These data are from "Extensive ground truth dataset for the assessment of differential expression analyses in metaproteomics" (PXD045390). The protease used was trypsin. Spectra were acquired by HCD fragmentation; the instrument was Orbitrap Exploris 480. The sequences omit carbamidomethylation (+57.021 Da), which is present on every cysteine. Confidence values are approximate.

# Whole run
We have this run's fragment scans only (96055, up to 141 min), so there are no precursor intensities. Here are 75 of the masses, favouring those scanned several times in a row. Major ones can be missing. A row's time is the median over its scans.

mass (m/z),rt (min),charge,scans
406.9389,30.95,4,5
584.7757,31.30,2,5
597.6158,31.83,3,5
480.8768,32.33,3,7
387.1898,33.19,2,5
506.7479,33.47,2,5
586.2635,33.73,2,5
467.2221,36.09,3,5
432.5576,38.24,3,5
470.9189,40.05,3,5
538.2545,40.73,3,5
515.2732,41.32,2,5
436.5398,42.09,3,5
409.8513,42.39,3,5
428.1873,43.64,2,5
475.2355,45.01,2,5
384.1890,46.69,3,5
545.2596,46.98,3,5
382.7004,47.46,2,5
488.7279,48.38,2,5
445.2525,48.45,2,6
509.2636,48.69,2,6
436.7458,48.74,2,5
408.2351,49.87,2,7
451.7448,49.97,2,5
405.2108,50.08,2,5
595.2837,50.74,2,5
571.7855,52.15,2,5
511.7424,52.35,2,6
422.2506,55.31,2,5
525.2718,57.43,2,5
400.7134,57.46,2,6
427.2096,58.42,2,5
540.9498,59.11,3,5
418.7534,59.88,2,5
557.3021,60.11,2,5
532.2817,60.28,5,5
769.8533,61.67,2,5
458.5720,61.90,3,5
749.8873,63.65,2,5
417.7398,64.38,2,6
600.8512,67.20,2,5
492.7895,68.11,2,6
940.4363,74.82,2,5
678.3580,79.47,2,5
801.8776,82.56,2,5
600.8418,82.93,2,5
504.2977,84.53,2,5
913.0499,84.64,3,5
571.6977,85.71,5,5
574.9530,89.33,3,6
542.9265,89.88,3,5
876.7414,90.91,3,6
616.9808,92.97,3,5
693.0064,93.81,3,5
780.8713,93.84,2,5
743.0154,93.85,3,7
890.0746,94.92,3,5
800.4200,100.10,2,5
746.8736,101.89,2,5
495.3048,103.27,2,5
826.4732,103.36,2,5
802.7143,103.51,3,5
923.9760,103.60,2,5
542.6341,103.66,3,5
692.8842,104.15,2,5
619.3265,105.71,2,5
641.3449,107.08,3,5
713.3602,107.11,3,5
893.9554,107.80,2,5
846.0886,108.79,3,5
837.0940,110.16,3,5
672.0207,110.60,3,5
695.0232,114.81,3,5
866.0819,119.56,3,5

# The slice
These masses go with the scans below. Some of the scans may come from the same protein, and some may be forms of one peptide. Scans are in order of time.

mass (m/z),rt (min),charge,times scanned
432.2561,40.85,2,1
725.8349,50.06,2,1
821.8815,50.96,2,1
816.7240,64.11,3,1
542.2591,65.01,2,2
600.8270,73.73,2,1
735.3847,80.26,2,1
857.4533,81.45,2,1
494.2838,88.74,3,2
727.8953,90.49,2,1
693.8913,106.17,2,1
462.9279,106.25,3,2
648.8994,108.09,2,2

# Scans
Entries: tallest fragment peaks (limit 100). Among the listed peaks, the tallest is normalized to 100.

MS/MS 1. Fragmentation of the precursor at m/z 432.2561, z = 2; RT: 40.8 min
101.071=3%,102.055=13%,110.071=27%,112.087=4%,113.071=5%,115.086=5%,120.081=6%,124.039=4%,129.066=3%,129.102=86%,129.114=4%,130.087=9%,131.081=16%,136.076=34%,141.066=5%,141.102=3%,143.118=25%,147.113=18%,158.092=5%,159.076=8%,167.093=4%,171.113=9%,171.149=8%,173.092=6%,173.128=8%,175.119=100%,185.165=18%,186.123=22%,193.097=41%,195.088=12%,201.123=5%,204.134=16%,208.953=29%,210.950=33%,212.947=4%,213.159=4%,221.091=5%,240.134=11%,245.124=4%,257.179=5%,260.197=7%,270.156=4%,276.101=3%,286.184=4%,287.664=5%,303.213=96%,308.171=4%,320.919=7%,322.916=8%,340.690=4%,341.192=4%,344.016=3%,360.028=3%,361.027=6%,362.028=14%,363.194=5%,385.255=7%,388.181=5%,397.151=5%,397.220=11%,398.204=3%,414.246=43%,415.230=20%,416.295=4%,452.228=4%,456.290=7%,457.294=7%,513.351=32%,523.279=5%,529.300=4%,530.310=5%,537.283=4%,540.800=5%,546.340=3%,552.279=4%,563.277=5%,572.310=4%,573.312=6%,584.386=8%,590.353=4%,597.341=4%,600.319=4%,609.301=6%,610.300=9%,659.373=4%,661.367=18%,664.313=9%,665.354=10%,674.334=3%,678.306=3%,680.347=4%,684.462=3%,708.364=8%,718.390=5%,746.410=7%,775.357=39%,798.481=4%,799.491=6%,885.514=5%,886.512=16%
Ion assignments: none made
Ranking: unidentified

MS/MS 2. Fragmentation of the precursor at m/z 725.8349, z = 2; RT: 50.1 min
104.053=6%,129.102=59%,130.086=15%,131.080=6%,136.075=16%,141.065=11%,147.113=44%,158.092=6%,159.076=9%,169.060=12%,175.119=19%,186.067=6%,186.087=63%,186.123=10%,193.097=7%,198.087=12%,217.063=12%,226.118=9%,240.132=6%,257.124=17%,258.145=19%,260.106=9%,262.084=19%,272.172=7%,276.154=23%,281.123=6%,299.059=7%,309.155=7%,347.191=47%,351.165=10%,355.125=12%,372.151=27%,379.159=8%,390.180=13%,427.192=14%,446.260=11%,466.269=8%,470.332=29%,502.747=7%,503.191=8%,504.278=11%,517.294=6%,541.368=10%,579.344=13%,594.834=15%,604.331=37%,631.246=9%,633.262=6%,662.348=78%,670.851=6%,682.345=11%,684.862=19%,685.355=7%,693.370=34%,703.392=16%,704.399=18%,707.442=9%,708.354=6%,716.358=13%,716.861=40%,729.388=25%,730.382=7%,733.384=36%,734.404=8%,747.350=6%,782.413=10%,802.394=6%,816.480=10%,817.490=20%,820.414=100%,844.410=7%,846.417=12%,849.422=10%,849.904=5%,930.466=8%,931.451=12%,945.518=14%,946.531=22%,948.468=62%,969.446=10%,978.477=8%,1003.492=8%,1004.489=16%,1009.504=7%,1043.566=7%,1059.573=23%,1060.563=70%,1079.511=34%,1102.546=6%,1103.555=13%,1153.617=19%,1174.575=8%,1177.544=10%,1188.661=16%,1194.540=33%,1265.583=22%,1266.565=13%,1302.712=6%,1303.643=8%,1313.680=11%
Ion assignments: 104.05 is imm. M, 158.09 is a2, 169.06 is b2-17, 175.12 is y1, 186.09 is b2, 257.12 is b3, 355.13 is b4-17, 372.15 is b4, 503.19 is b5, 504.28 is y4, 631.25 is b6, 662.35 is y6, 716.36 is y7-17, 733.38 is y7, 820.41 is y8, 930.47 is y9-18, 931.45 is y9-17, 948.47 is y9, 1079.51 is y10, 1194.54 is y11, 1265.58 is y12
Ranking:
#1 ANADMQSAGTSLER | confident
From: Transmembrane efflux protein (RL2364, Q1MGR5, Rhizobium johnstonii)
Probably mixed in: M[Oxidation]NKNELVSAVAEK (2+, m/z 724.88): 147.11 is y1, 262.08 is b2, 276.15 is y2, 347.19 is y3, 390.18 is b3, 446.26 is y4, 517.29 is y5, 604.33 is y6, 633.26 is b5, 816.48 is y8, 945.52 is y9, 1003.49 is b9, 1059.57 is y10

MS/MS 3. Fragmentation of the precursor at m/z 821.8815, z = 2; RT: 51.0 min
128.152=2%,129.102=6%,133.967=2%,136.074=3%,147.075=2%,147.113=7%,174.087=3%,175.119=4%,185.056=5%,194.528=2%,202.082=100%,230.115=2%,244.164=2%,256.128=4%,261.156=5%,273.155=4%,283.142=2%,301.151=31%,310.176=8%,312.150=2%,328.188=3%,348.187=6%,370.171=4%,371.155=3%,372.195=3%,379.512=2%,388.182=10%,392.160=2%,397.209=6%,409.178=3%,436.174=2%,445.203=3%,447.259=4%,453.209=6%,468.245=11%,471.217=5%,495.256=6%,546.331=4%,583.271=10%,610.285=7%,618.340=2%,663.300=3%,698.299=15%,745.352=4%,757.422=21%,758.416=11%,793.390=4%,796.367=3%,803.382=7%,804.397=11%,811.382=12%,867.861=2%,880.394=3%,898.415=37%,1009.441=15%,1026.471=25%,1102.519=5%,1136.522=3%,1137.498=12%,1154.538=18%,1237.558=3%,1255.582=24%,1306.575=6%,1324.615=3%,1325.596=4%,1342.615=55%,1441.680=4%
Ion assignments: 129.10 is y1-18, 136.07 is imm. Y, 147.11 is y1, 174.09 is a2, 185.06 is b2-17, 202.08 is b2, 230.12 is int(TQ), 273.16 is a3, 283.14 is b3-18, 301.15 is b3, 310.18 is y2, 370.17 is b4-18, 371.16 is b4-17, 388.18 is b4, 397.21 is y3, 445.20 is int(STQQ), 468.25 is y4, 471.22 is b5-18, 583.27 is y5, 663.30 is y12-17^2, 698.30 is y6, 745.35 is b7, 811.38 is y7, 898.42 is y8, 1009.44 is y9-17, 1026.47 is y9, 1136.52 is y10-18, 1137.50 is y10-17, 1154.54 is y10, 1255.58 is y11, 1325.60 is y12-17, 1342.62 is y12, 1441.68 is y13
Ranking:
#1 SNVSTQQSLDDASYK | confident
From: Transmembrane efflux protein (RL2364, Q1MGR5, Rhizobium johnstonii)

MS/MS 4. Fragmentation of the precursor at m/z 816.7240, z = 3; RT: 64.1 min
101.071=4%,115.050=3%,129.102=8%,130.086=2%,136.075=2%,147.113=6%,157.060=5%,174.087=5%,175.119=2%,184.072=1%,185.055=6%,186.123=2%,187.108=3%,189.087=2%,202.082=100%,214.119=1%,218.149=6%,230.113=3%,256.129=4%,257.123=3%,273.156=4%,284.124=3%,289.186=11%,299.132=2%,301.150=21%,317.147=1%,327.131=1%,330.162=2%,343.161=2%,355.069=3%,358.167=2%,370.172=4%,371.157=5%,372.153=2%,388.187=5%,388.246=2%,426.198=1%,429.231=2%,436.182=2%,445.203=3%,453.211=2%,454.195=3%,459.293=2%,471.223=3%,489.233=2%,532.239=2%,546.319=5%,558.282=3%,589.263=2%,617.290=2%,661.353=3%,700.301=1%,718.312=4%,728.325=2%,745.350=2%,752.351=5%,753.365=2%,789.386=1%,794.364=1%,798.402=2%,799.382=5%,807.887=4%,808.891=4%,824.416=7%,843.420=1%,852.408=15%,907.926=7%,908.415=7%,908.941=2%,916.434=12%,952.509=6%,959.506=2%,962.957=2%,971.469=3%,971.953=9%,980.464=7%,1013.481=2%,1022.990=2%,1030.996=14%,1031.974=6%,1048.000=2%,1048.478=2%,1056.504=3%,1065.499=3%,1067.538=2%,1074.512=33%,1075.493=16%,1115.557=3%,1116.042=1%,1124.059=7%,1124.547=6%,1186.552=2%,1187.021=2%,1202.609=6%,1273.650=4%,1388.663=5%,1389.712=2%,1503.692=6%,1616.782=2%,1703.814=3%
Compared with scan 3, this peptide measures about 805.40 Da heavier. Recurring here: scan 3's b2, b3, b4, b7 and y1. Shifted by that mass: that scan's y2 to 1115.56 (y10 here), y3 to 1202.61 (y11 here), y4 to 1273.65 (y12 here), y5 to 1388.66 (y13 here), y6 to 1503.69 (y14 here).
Ion assignments: 101.07 is imm. Q, 129.10 is y1-18, 130.09 is y1-17, 136.08 is imm. Y, 147.11 is y1, 174.09 is a2, 184.07 is b2-18, 185.06 is b2-17, 186.12 is int(NV-28), 187.11 is int(VS), 189.09 is int(ST), 202.08 is b2, 214.12 is int(NV), 218.15 is y2, 230.11 is int(TQ), 257.12 is int(QQ), 273.16 is a3, 284.12 is b3-17, 289.19 is y3, 299.13 is int(STQ-18), 301.15 is b3, 317.15 is int(STQ), 370.17 is b4-18, 371.16 is b4-17, 388.19 is b4, 445.20 is int(STQQ), 459.29 is y5, 471.22 is b5-18, 489.23 is b5, 546.32 is y6, 558.28 is y10^2, 617.29 is b6, 661.35 is y7, 728.33 is b7-17, 745.35 is b7, 752.35 is y14^2, 808.89 is y15^2, 824.42 is y8, 843.42 is y16-18^2, 852.41 is y16^2, 907.93 is y17-17^2, 916.43 is y17^2, 952.51 is y9, 971.47 is y18-18^2, 971.95 is y18-17^2, 980.46 is y18^2, 1031.00 is y19^2, 1065.50 is y20-18^2, 1074.51 is y20^2, 1115.56 is y10, 1124.06 is y21^2, 1202.61 is y11, 1273.65 is y12, 1388.66 is y13, 1503.69 is y14, 1616.78 is y15, 1703.81 is y16
Ranking:
#1 SNVSTQQSLDDASYKYDSAVAAK | confident
From: Transmembrane efflux protein (RL2364, Q1MGR5, Rhizobium johnstonii)

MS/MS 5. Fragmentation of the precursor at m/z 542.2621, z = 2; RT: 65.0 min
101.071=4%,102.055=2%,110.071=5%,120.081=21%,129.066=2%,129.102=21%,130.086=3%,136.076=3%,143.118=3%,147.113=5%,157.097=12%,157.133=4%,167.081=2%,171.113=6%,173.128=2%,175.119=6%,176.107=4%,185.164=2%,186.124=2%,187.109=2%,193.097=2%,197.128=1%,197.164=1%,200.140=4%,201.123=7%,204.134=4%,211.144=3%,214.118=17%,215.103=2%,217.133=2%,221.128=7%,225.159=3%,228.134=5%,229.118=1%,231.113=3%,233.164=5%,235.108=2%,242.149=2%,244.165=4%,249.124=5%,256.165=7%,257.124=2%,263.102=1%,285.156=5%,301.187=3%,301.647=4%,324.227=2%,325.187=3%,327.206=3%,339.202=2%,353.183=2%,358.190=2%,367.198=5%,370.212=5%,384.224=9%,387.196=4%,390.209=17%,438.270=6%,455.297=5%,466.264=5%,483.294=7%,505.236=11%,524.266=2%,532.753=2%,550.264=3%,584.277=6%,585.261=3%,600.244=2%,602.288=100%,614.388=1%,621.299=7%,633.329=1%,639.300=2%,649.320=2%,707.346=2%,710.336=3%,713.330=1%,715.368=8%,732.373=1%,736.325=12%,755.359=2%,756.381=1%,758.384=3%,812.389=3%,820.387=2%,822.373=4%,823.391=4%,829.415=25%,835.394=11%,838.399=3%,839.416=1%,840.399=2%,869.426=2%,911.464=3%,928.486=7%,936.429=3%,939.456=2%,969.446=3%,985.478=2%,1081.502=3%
Ion assignments: 120.08 is imm. F, 136.08 is imm. Y, 175.12 is y1, 221.13 is a2, 231.11 is b2-18, 249.12 is b2, 387.20 is y3, 550.26 is y4, 621.30 is y5, 736.33 is y6, 835.39 is y7
Ranking:
#1 FTVDAYPDR | confident
From: Transmembrane efflux protein (RL2364, Q1MGR5, Rhizobium johnstonii)

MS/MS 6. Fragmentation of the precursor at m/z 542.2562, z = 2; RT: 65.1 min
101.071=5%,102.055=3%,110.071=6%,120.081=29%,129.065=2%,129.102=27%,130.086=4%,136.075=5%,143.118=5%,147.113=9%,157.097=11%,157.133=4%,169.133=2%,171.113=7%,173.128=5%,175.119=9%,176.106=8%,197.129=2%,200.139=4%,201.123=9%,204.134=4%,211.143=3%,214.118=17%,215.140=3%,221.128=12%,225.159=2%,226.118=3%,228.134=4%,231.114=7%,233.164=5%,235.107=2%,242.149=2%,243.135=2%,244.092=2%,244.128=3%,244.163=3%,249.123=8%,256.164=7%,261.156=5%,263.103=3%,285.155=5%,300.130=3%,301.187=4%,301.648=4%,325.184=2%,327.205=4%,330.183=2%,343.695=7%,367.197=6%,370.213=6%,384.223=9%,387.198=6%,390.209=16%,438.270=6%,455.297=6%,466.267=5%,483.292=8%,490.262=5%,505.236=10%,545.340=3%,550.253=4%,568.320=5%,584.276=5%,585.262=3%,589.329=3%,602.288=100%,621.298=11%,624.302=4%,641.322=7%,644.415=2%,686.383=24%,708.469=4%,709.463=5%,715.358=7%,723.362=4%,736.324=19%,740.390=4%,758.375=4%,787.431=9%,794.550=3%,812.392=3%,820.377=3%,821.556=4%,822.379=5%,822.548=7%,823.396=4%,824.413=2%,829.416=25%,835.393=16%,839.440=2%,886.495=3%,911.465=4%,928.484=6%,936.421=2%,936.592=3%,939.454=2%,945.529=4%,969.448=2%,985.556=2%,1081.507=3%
The same precursor as scan 5 and at about the same time. Shared peaks include that scan's b2, y1, y3, y5, y6 and y7.
Ion assignments: 120.08 is imm. F, 136.08 is imm. Y, 175.12 is y1, 221.13 is a2, 231.11 is b2-18, 249.12 is b2, 330.18 is b3-18, 387.20 is y3, 621.30 is y5, 736.32 is y6, 835.39 is y7
Ranking:
#1 FTVDAYPDR | confident
From: Transmembrane efflux protein (RL2364, Q1MGR5, Rhizobium johnstonii)
Probably mixed in: LENNAVVVTPVNQTK (3+, m/z 542.63): 147.11 is y1, 243.14 is b2, 490.26 is y4, 589.33 is y5, 641.32 is b6, 686.38 is y6, 740.39 is b7, 787.43 is y7, 886.50 is y8

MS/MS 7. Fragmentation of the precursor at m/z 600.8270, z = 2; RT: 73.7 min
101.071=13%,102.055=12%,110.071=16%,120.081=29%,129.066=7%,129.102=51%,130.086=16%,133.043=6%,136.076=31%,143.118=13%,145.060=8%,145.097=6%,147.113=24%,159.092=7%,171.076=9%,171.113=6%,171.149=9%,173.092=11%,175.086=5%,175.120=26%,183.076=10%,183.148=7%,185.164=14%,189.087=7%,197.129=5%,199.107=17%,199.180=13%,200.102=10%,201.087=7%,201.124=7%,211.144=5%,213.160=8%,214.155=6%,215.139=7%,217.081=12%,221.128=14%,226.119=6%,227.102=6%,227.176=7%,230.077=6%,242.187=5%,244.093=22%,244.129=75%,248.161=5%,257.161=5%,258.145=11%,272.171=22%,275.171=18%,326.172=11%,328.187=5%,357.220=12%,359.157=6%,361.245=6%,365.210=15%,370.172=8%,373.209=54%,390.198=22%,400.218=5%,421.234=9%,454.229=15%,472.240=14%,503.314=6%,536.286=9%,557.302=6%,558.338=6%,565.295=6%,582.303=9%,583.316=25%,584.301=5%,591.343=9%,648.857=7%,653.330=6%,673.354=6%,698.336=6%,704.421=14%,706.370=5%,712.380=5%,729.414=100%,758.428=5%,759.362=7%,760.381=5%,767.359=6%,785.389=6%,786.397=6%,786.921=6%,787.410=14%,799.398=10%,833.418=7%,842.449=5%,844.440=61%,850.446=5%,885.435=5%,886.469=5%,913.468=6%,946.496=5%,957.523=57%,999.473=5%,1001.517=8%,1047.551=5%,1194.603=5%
Ion assignments: 102.06 is imm. E, 129.10 is y1-18, 130.09 is y1-17, 145.06 is b2, 147.11 is y1, 226.12 is b3-18, 242.19 is y2-18, 244.13 is b3, 326.17 is int(LDP), 328.19 is int(VLD), 361.25 is y3, 365.21 is y7^2, 454.23 is b5-18, 472.24 is b5, 503.31 is y5, 698.34 is b7, 712.38 is y7-17, 729.41 is y7, 844.44 is y8, 957.52 is y9
Ranking:
#1 SGVLDPEAATLK | confident
From: High-affinity zinc uptake system protein ZnuA (znuA, Q1MEG1, Rhizobium johnstonii)

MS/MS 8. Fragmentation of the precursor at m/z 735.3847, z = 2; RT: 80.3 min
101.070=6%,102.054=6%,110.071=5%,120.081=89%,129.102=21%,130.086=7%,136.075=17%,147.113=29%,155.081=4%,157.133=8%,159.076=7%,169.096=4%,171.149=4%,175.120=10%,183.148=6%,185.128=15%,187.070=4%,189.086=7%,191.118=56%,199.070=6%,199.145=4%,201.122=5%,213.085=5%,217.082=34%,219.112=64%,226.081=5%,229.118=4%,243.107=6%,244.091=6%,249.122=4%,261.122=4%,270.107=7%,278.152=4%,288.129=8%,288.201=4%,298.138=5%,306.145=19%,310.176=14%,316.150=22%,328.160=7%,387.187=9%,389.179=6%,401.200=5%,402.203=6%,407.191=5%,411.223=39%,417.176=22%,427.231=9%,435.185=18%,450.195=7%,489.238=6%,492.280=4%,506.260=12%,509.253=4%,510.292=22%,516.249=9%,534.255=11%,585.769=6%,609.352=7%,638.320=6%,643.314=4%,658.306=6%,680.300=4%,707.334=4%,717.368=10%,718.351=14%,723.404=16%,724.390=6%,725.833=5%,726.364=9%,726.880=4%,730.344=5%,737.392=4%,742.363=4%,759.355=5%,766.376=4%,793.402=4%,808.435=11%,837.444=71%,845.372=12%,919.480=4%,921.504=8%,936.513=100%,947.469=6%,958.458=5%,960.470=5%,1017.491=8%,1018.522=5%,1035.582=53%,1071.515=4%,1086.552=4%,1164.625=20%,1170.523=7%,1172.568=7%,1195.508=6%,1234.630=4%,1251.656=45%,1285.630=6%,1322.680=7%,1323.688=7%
Ion assignments: 102.05 is imm. E, 120.08 is imm. F, 129.10 is y1-18, 130.09 is y1-17, 136.08 is imm. Y, 147.11 is y1, 159.08 is int(AS), 171.15 is int(VV-28), 189.09 is int(SE-28), 191.12 is a2, 199.07 is int(SE-18), 199.15 is int(VV), 201.12 is int(VT), 217.08 is int(SE), 219.11 is b2, 229.12 is int(EV), 278.15 is a3, 298.14 is int(SEV-18), 306.15 is b3, 310.18 is y2, 316.15 is int(SEV), 328.16 is int(VNN), 387.19 is int(ASEV), 407.19 is a4, 411.22 is y3, 417.18 is b4-18, 427.23 is int(VVNN), 435.19 is b4, 492.28 is y4-18, 506.26 is a5, 510.29 is y4, 516.25 is b5-18, 534.26 is b5, 723.40 is y6, 730.34 is b7-17, 837.44 is y7, 919.48 is y8-17, 936.51 is y8, 960.47 is b9, 1035.58 is y9, 1164.63 is y10, 1234.63 is y11-17, 1251.66 is y11
Ranking:
#1 FASEVVNNVVTYK | confident
From: Transmembrane efflux protein (RL2364, Q1MGR5, Rhizobium johnstonii)

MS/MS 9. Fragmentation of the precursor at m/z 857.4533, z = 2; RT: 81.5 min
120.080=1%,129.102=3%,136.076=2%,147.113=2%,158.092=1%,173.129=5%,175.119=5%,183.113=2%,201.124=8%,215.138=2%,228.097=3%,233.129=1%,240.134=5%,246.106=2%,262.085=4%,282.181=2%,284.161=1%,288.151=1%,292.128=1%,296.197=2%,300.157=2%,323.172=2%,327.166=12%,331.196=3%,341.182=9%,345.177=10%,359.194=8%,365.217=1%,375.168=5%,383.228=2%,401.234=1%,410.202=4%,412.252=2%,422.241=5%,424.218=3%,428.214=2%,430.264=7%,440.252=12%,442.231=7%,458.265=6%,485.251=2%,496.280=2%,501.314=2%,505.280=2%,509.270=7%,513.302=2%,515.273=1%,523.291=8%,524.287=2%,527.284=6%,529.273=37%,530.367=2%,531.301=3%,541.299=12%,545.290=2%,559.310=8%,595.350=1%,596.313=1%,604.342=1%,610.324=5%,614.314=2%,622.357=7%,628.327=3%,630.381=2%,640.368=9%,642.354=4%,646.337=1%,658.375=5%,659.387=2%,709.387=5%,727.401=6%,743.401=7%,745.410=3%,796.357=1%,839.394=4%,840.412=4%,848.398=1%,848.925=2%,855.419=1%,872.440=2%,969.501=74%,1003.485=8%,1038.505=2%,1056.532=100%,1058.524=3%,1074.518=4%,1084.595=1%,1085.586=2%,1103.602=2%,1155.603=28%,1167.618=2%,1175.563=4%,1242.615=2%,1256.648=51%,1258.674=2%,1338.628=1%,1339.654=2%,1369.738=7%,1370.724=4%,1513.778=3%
Ion assignments: 158.09 is y1-17, 173.13 is a2, 175.12 is y1, 183.11 is b2-18, 201.12 is b2, 215.14 is int(IT), 228.10 is int(TGS-18), 240.13 is b3-18, 246.11 is int(TGS), 284.16 is int(VSP), 327.17 is b4-18, 345.18 is b4, 359.19 is int(TGSI), 428.21 is y8-17^2, 430.26 is a5, 440.25 is b5-18, 458.27 is b5, 485.25 is y9^2, 529.27 is y5, 541.30 is b6-18, 559.31 is b6, 630.38 is a7, 640.37 is b7-18, 642.35 is y6, 658.38 is b7, 727.40 is b8-18, 743.40 is y7, 745.41 is b8, 855.42 is y8-17, 872.44 is y8, 969.50 is y9, 1038.51 is y10-18, 1056.53 is y10, 1155.60 is y11, 1167.62 is b12-18, 1256.65 is y12, 1369.74 is y13, 1513.78 is y15
Ranking:
#1 VTGSITVSPETIPGAER | confident
From: High-affinity zinc uptake system protein ZnuA (znuA, Q1MEG1, Rhizobium johnstonii)

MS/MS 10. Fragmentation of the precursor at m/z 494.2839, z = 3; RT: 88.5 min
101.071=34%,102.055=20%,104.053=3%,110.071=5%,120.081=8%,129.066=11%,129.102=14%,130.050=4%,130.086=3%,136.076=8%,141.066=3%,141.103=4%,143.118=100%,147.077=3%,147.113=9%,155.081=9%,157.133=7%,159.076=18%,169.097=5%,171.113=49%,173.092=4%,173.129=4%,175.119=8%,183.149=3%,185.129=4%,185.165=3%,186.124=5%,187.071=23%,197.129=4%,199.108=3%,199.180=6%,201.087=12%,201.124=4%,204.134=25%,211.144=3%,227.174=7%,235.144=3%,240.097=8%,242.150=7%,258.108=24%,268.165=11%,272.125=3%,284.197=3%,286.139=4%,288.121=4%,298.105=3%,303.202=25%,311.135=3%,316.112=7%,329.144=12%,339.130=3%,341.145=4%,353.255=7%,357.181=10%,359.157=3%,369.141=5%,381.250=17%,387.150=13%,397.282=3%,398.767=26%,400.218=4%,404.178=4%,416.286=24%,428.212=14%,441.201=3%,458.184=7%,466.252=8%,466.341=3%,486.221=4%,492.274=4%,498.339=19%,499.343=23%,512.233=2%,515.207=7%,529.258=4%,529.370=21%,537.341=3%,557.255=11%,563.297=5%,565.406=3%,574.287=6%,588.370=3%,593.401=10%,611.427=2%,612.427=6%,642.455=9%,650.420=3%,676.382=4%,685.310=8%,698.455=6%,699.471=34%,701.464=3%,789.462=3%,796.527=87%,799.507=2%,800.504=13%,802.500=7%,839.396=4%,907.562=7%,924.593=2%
Ion assignments: none made
Ranking: no peptide assigned
Some peaks fit a peptide that may have been co-isolated: DATSLPLIR (2+, m/z 493.29): 175.12 is y1, 187.07 is b2, 288.12 is b3, 498.34 is y4, 611.43 is y5, 698.46 is y6, 799.51 is y7

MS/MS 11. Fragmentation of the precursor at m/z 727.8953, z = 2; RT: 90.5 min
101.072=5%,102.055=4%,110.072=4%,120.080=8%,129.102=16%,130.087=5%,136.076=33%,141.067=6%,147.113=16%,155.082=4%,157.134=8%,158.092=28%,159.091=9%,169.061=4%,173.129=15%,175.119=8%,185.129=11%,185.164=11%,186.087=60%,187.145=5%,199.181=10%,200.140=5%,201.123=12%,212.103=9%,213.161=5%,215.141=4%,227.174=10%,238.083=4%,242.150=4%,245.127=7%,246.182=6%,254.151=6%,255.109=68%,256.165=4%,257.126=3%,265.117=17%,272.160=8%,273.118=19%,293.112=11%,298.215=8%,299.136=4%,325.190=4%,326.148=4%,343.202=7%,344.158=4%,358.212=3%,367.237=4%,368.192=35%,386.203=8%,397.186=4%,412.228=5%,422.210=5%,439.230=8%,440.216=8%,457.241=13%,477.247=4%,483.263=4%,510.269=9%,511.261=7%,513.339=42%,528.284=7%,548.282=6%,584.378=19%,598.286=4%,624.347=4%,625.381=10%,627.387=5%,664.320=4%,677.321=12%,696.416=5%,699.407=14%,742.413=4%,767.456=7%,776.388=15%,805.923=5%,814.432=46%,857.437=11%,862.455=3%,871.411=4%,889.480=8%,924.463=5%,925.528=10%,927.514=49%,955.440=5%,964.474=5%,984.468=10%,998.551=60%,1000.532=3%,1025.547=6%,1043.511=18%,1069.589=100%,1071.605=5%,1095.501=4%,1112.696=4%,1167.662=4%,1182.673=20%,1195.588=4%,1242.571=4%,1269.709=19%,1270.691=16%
Ion assignments: 129.10 is y1-18, 130.09 is y1-17, 147.11 is y1, 155.08 is int(PG), 157.13 is int(IA-28), 158.09 is a2, 169.06 is b2-17, 173.13 is int(SI-28), 185.13 is int(IA), 185.16 is int(LV-28), 186.09 is b2, 201.12 is int(SI), 213.16 is int(LV), 245.13 is a3, 246.18 is y2, 254.15 is int(ASI-18), 255.11 is b3-18, 256.17 is int(IAA), 272.16 is int(ASI), 273.12 is b3, 358.21 is a4, 367.24 is int(PGLV), 368.19 is b4-18, 386.20 is b4, 439.23 is b5-18, 440.22 is b5-17, 457.24 is b5, 510.27 is b6-18, 513.34 is y5, 584.38 is y6, 699.41 is y7, 814.43 is y8, 871.41 is b9, 927.51 is y9, 998.55 is y10, 1069.59 is y11, 1182.67 is y12, 1269.71 is y13
Ranking:
#1 NASIAALDDAPGLVK | confident
From: High-affinity zinc uptake system protein ZnuA (znuA, Q1MEG1, Rhizobium johnstonii)
Probably mixed in: LLAYIDNDVEISAAAPGKPAR (3+, m/z 728.73): 175.12 is y1, 227.17 is b2, 298.22 is b3, 625.38 is y6, 696.42 is y7, 767.46 is y8, 925.53 is y10

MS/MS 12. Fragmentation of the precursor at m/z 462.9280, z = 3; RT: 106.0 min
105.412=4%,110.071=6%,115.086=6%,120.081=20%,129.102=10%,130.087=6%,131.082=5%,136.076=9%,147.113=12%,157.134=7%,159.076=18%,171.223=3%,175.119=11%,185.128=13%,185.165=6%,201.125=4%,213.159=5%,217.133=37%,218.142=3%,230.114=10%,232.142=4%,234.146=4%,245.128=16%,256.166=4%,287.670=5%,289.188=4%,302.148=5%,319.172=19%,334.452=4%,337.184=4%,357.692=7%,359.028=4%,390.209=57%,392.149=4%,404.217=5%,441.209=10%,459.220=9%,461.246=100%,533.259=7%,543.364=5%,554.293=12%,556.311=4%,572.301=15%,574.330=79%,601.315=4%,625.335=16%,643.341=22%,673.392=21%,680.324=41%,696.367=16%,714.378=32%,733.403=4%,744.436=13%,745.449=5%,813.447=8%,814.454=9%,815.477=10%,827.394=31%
Ion assignments: 131.08 is a2, 157.13 is int(AL-28), 159.08 is b2, 175.12 is y1, 185.13 is int(AL), 185.17 is int(VL-28), 213.16 is int(VL), 230.11 is b3, 232.14 is y2, 256.17 is int(ALA), 287.67 is y6^2, 302.15 is y3-17, 319.17 is y3, 390.21 is y4, 441.21 is b6-18, 459.22 is b6, 461.25 is y5, 554.29 is b7-18, 572.30 is b7, 574.33 is y6, 625.34 is b8-18, 643.34 is b8, 673.39 is y7, 696.37 is b9-18, 714.38 is b9, 744.44 is y8, 813.45 is b10, 815.48 is y9
Ranking:
#1 TGAASALAAVLAASGR | confident
From: Transmembrane efflux protein (RL2364, Q1MGR5, Rhizobium johnstonii)

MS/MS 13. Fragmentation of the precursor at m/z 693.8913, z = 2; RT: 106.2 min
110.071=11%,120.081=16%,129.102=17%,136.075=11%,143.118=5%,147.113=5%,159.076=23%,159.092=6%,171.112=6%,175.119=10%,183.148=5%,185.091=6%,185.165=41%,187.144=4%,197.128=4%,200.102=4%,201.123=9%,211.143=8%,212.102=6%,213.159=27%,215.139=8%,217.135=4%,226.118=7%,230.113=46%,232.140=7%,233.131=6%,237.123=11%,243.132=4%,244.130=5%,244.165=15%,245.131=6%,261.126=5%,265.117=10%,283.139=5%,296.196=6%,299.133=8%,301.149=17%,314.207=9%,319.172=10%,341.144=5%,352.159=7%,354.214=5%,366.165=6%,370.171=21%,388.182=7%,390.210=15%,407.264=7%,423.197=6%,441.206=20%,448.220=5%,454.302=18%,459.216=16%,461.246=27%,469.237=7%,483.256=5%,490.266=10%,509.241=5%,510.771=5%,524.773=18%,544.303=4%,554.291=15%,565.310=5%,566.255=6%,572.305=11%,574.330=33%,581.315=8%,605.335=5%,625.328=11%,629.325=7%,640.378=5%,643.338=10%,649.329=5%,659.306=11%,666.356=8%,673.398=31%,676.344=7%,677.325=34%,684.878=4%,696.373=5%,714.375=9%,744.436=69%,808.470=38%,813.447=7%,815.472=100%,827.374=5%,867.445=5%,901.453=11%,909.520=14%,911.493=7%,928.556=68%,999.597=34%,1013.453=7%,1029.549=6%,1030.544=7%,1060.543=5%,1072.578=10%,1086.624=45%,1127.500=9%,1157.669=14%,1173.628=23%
The same neutral mass as scan 12, in a different charge state and at about the same time. Recurring here: scan 12's y2, y3, y4, y5, y6, y7, y8 and y9.
Ion assignments: 143.12 is int(AV-28), 159.08 is b2, 171.11 is int(AV), 175.12 is y1, 200.10 is int(GAA), 212.10 is b3-18, 230.11 is b3, 232.14 is y2, 283.14 is b4-18, 301.15 is b4, 319.17 is y3, 370.17 is b5-18, 388.18 is b5, 390.21 is y4, 441.21 is b6-18, 459.22 is b6, 461.25 is y5, 554.29 is b7-18, 572.31 is b7, 574.33 is y6, 625.33 is b8-18, 643.34 is b8, 673.40 is y7, 684.88 is prec-18^2, 696.37 is b9-18, 714.38 is b9, 744.44 is y8, 813.45 is b10, 815.47 is y9, 928.56 is y10, 999.60 is y11, 1086.62 is y12, 1157.67 is y13
Ranking:
#1 TGAASALAAVLAASGR | confident
From: Transmembrane efflux protein (RL2364, Q1MGR5, Rhizobium johnstonii)
Probably mixed in: LVTYTPAWPLPK (2+, m/z 693.39): 147.11 is y1, 213.16 is b2, 244.17 is y2, 314.21 is b3, 454.30 is y4, 640.38 is y5, 808.47 is y7, 909.52 is y8, 1072.58 is y9, 1173.63 is y10

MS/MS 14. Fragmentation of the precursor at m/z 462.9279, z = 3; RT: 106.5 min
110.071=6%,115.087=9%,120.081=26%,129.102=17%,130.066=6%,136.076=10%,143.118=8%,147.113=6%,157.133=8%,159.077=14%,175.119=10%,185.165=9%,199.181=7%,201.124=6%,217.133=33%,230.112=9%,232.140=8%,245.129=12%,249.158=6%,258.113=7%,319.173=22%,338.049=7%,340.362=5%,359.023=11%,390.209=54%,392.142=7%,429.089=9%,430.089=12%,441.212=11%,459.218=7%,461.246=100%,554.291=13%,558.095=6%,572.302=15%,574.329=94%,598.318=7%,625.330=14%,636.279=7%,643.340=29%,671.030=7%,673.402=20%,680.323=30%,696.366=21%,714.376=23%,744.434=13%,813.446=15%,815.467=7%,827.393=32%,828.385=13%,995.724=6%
Same precursor as scan 12 and at about the same time. Recurring here: scan 12's y2, y3, y4, y5, y6, y7, y8 and y9.
Ion assignments: 159.08 is b2, 175.12 is y1, 230.11 is b3, 232.14 is y2, 319.17 is y3, 390.21 is y4, 441.21 is b6-18, 459.22 is b6, 461.25 is y5, 554.29 is b7-18, 572.30 is b7, 574.33 is y6, 625.33 is b8-18, 643.34 is b8, 673.40 is y7, 696.37 is b9-18, 714.38 is b9, 744.43 is y8, 813.45 is b10, 815.47 is y9
Ranking:
#1 TGAASALAAVLAASGR | confident
From: Transmembrane efflux protein (RL2364, Q1MGR5, Rhizobium johnstonii)

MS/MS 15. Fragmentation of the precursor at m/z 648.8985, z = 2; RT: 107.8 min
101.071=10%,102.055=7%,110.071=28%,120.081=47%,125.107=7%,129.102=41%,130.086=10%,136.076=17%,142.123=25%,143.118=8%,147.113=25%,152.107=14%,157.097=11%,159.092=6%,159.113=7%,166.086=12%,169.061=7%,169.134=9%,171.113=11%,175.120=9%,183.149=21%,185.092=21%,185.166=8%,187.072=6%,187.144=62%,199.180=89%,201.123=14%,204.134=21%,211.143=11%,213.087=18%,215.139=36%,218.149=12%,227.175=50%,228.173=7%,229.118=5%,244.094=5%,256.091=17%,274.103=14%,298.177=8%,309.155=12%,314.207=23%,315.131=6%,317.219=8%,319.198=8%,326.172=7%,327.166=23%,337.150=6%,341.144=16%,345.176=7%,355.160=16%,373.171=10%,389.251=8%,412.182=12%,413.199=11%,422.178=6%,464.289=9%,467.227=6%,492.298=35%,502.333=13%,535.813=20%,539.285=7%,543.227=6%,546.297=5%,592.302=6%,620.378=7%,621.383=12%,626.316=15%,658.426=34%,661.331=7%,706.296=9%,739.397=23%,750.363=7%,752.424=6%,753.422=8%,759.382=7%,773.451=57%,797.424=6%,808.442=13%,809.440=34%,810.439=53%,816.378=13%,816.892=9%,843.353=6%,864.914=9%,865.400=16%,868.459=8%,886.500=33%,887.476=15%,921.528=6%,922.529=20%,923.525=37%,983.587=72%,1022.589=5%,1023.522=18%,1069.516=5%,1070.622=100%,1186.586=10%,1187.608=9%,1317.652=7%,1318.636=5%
Ion assignments: 175.12 is y1, 199.18 is a2, 227.18 is b2, 298.18 is int(ISP), 314.21 is b3, 326.17 is int(PID), 389.25 is y3, 492.30 is y9^2, 502.33 is y4, 535.81 is y10^2, 658.43 is y6, 773.45 is y7, 983.59 is y9, 1070.62 is y10
Ranking:
#1 IISPIDGVILTR | confident
From: Transmembrane efflux protein (RL2364, Q1MGR5, Rhizobium johnstonii)
Probably mixed in: EGSVLGMGVFIGK (2+, m/z 647.35): 147.11 is y1, 187.07 is b2, 204.13 is y2, 274.10 is b3, 317.22 is y3, 373.17 is b4, 464.29 is y4, 620.38 is y6, 808.44 is y8, 921.53 is y9

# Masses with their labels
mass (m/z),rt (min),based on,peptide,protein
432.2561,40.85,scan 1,unlabelled,-
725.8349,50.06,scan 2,ANADMQSAGTSLER,Transmembrane efflux protein (Q1MGR5)
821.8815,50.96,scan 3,SNVSTQQSLDDASYK,Transmembrane efflux protein (Q1MGR5)
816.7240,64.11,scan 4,SNVSTQQSLDDASYKYDSAVAAK,Transmembrane efflux protein (Q1MGR5)
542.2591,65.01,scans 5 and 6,FTVDAYPDR,Transmembrane efflux protein (Q1MGR5)
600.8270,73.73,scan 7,SGVLDPEAATLK,znuA
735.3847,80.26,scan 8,FASEVVNNVVTYK,Transmembrane efflux protein (Q1MGR5)
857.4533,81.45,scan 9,VTGSITVSPETIPGAER,znuA
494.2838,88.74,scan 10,unlabelled,-
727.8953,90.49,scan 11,NASIAALDDAPGLVK,znuA
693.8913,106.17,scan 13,TGAASALAAVLAASGR,Transmembrane efflux protein (Q1MGR5)
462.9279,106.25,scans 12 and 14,TGAASALAAVLAASGR,Transmembrane efflux protein (Q1MGR5)
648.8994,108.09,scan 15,IISPIDGVILTR,Transmembrane efflux protein (Q1MGR5)

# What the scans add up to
- Scans 2, 3, 4, 5, 6, 8, 12, 13, 14 and 15: 7 peptides of Transmembrane efflux protein (RL2364, Q1MGR5, Rhizobium johnstonii). These scans cover residues 14-29, 149-162, 169-191, 217-228, 277-285 and 296-308 of its 430 residues.
- Scans 7, 9 and 11: 3 peptides of High-affinity zinc uptake system protein ZnuA (znuA, Q1MEG1, Rhizobium johnstonii). These scans cover residues 99-113, 245-261 and 299-310 of its 334 residues.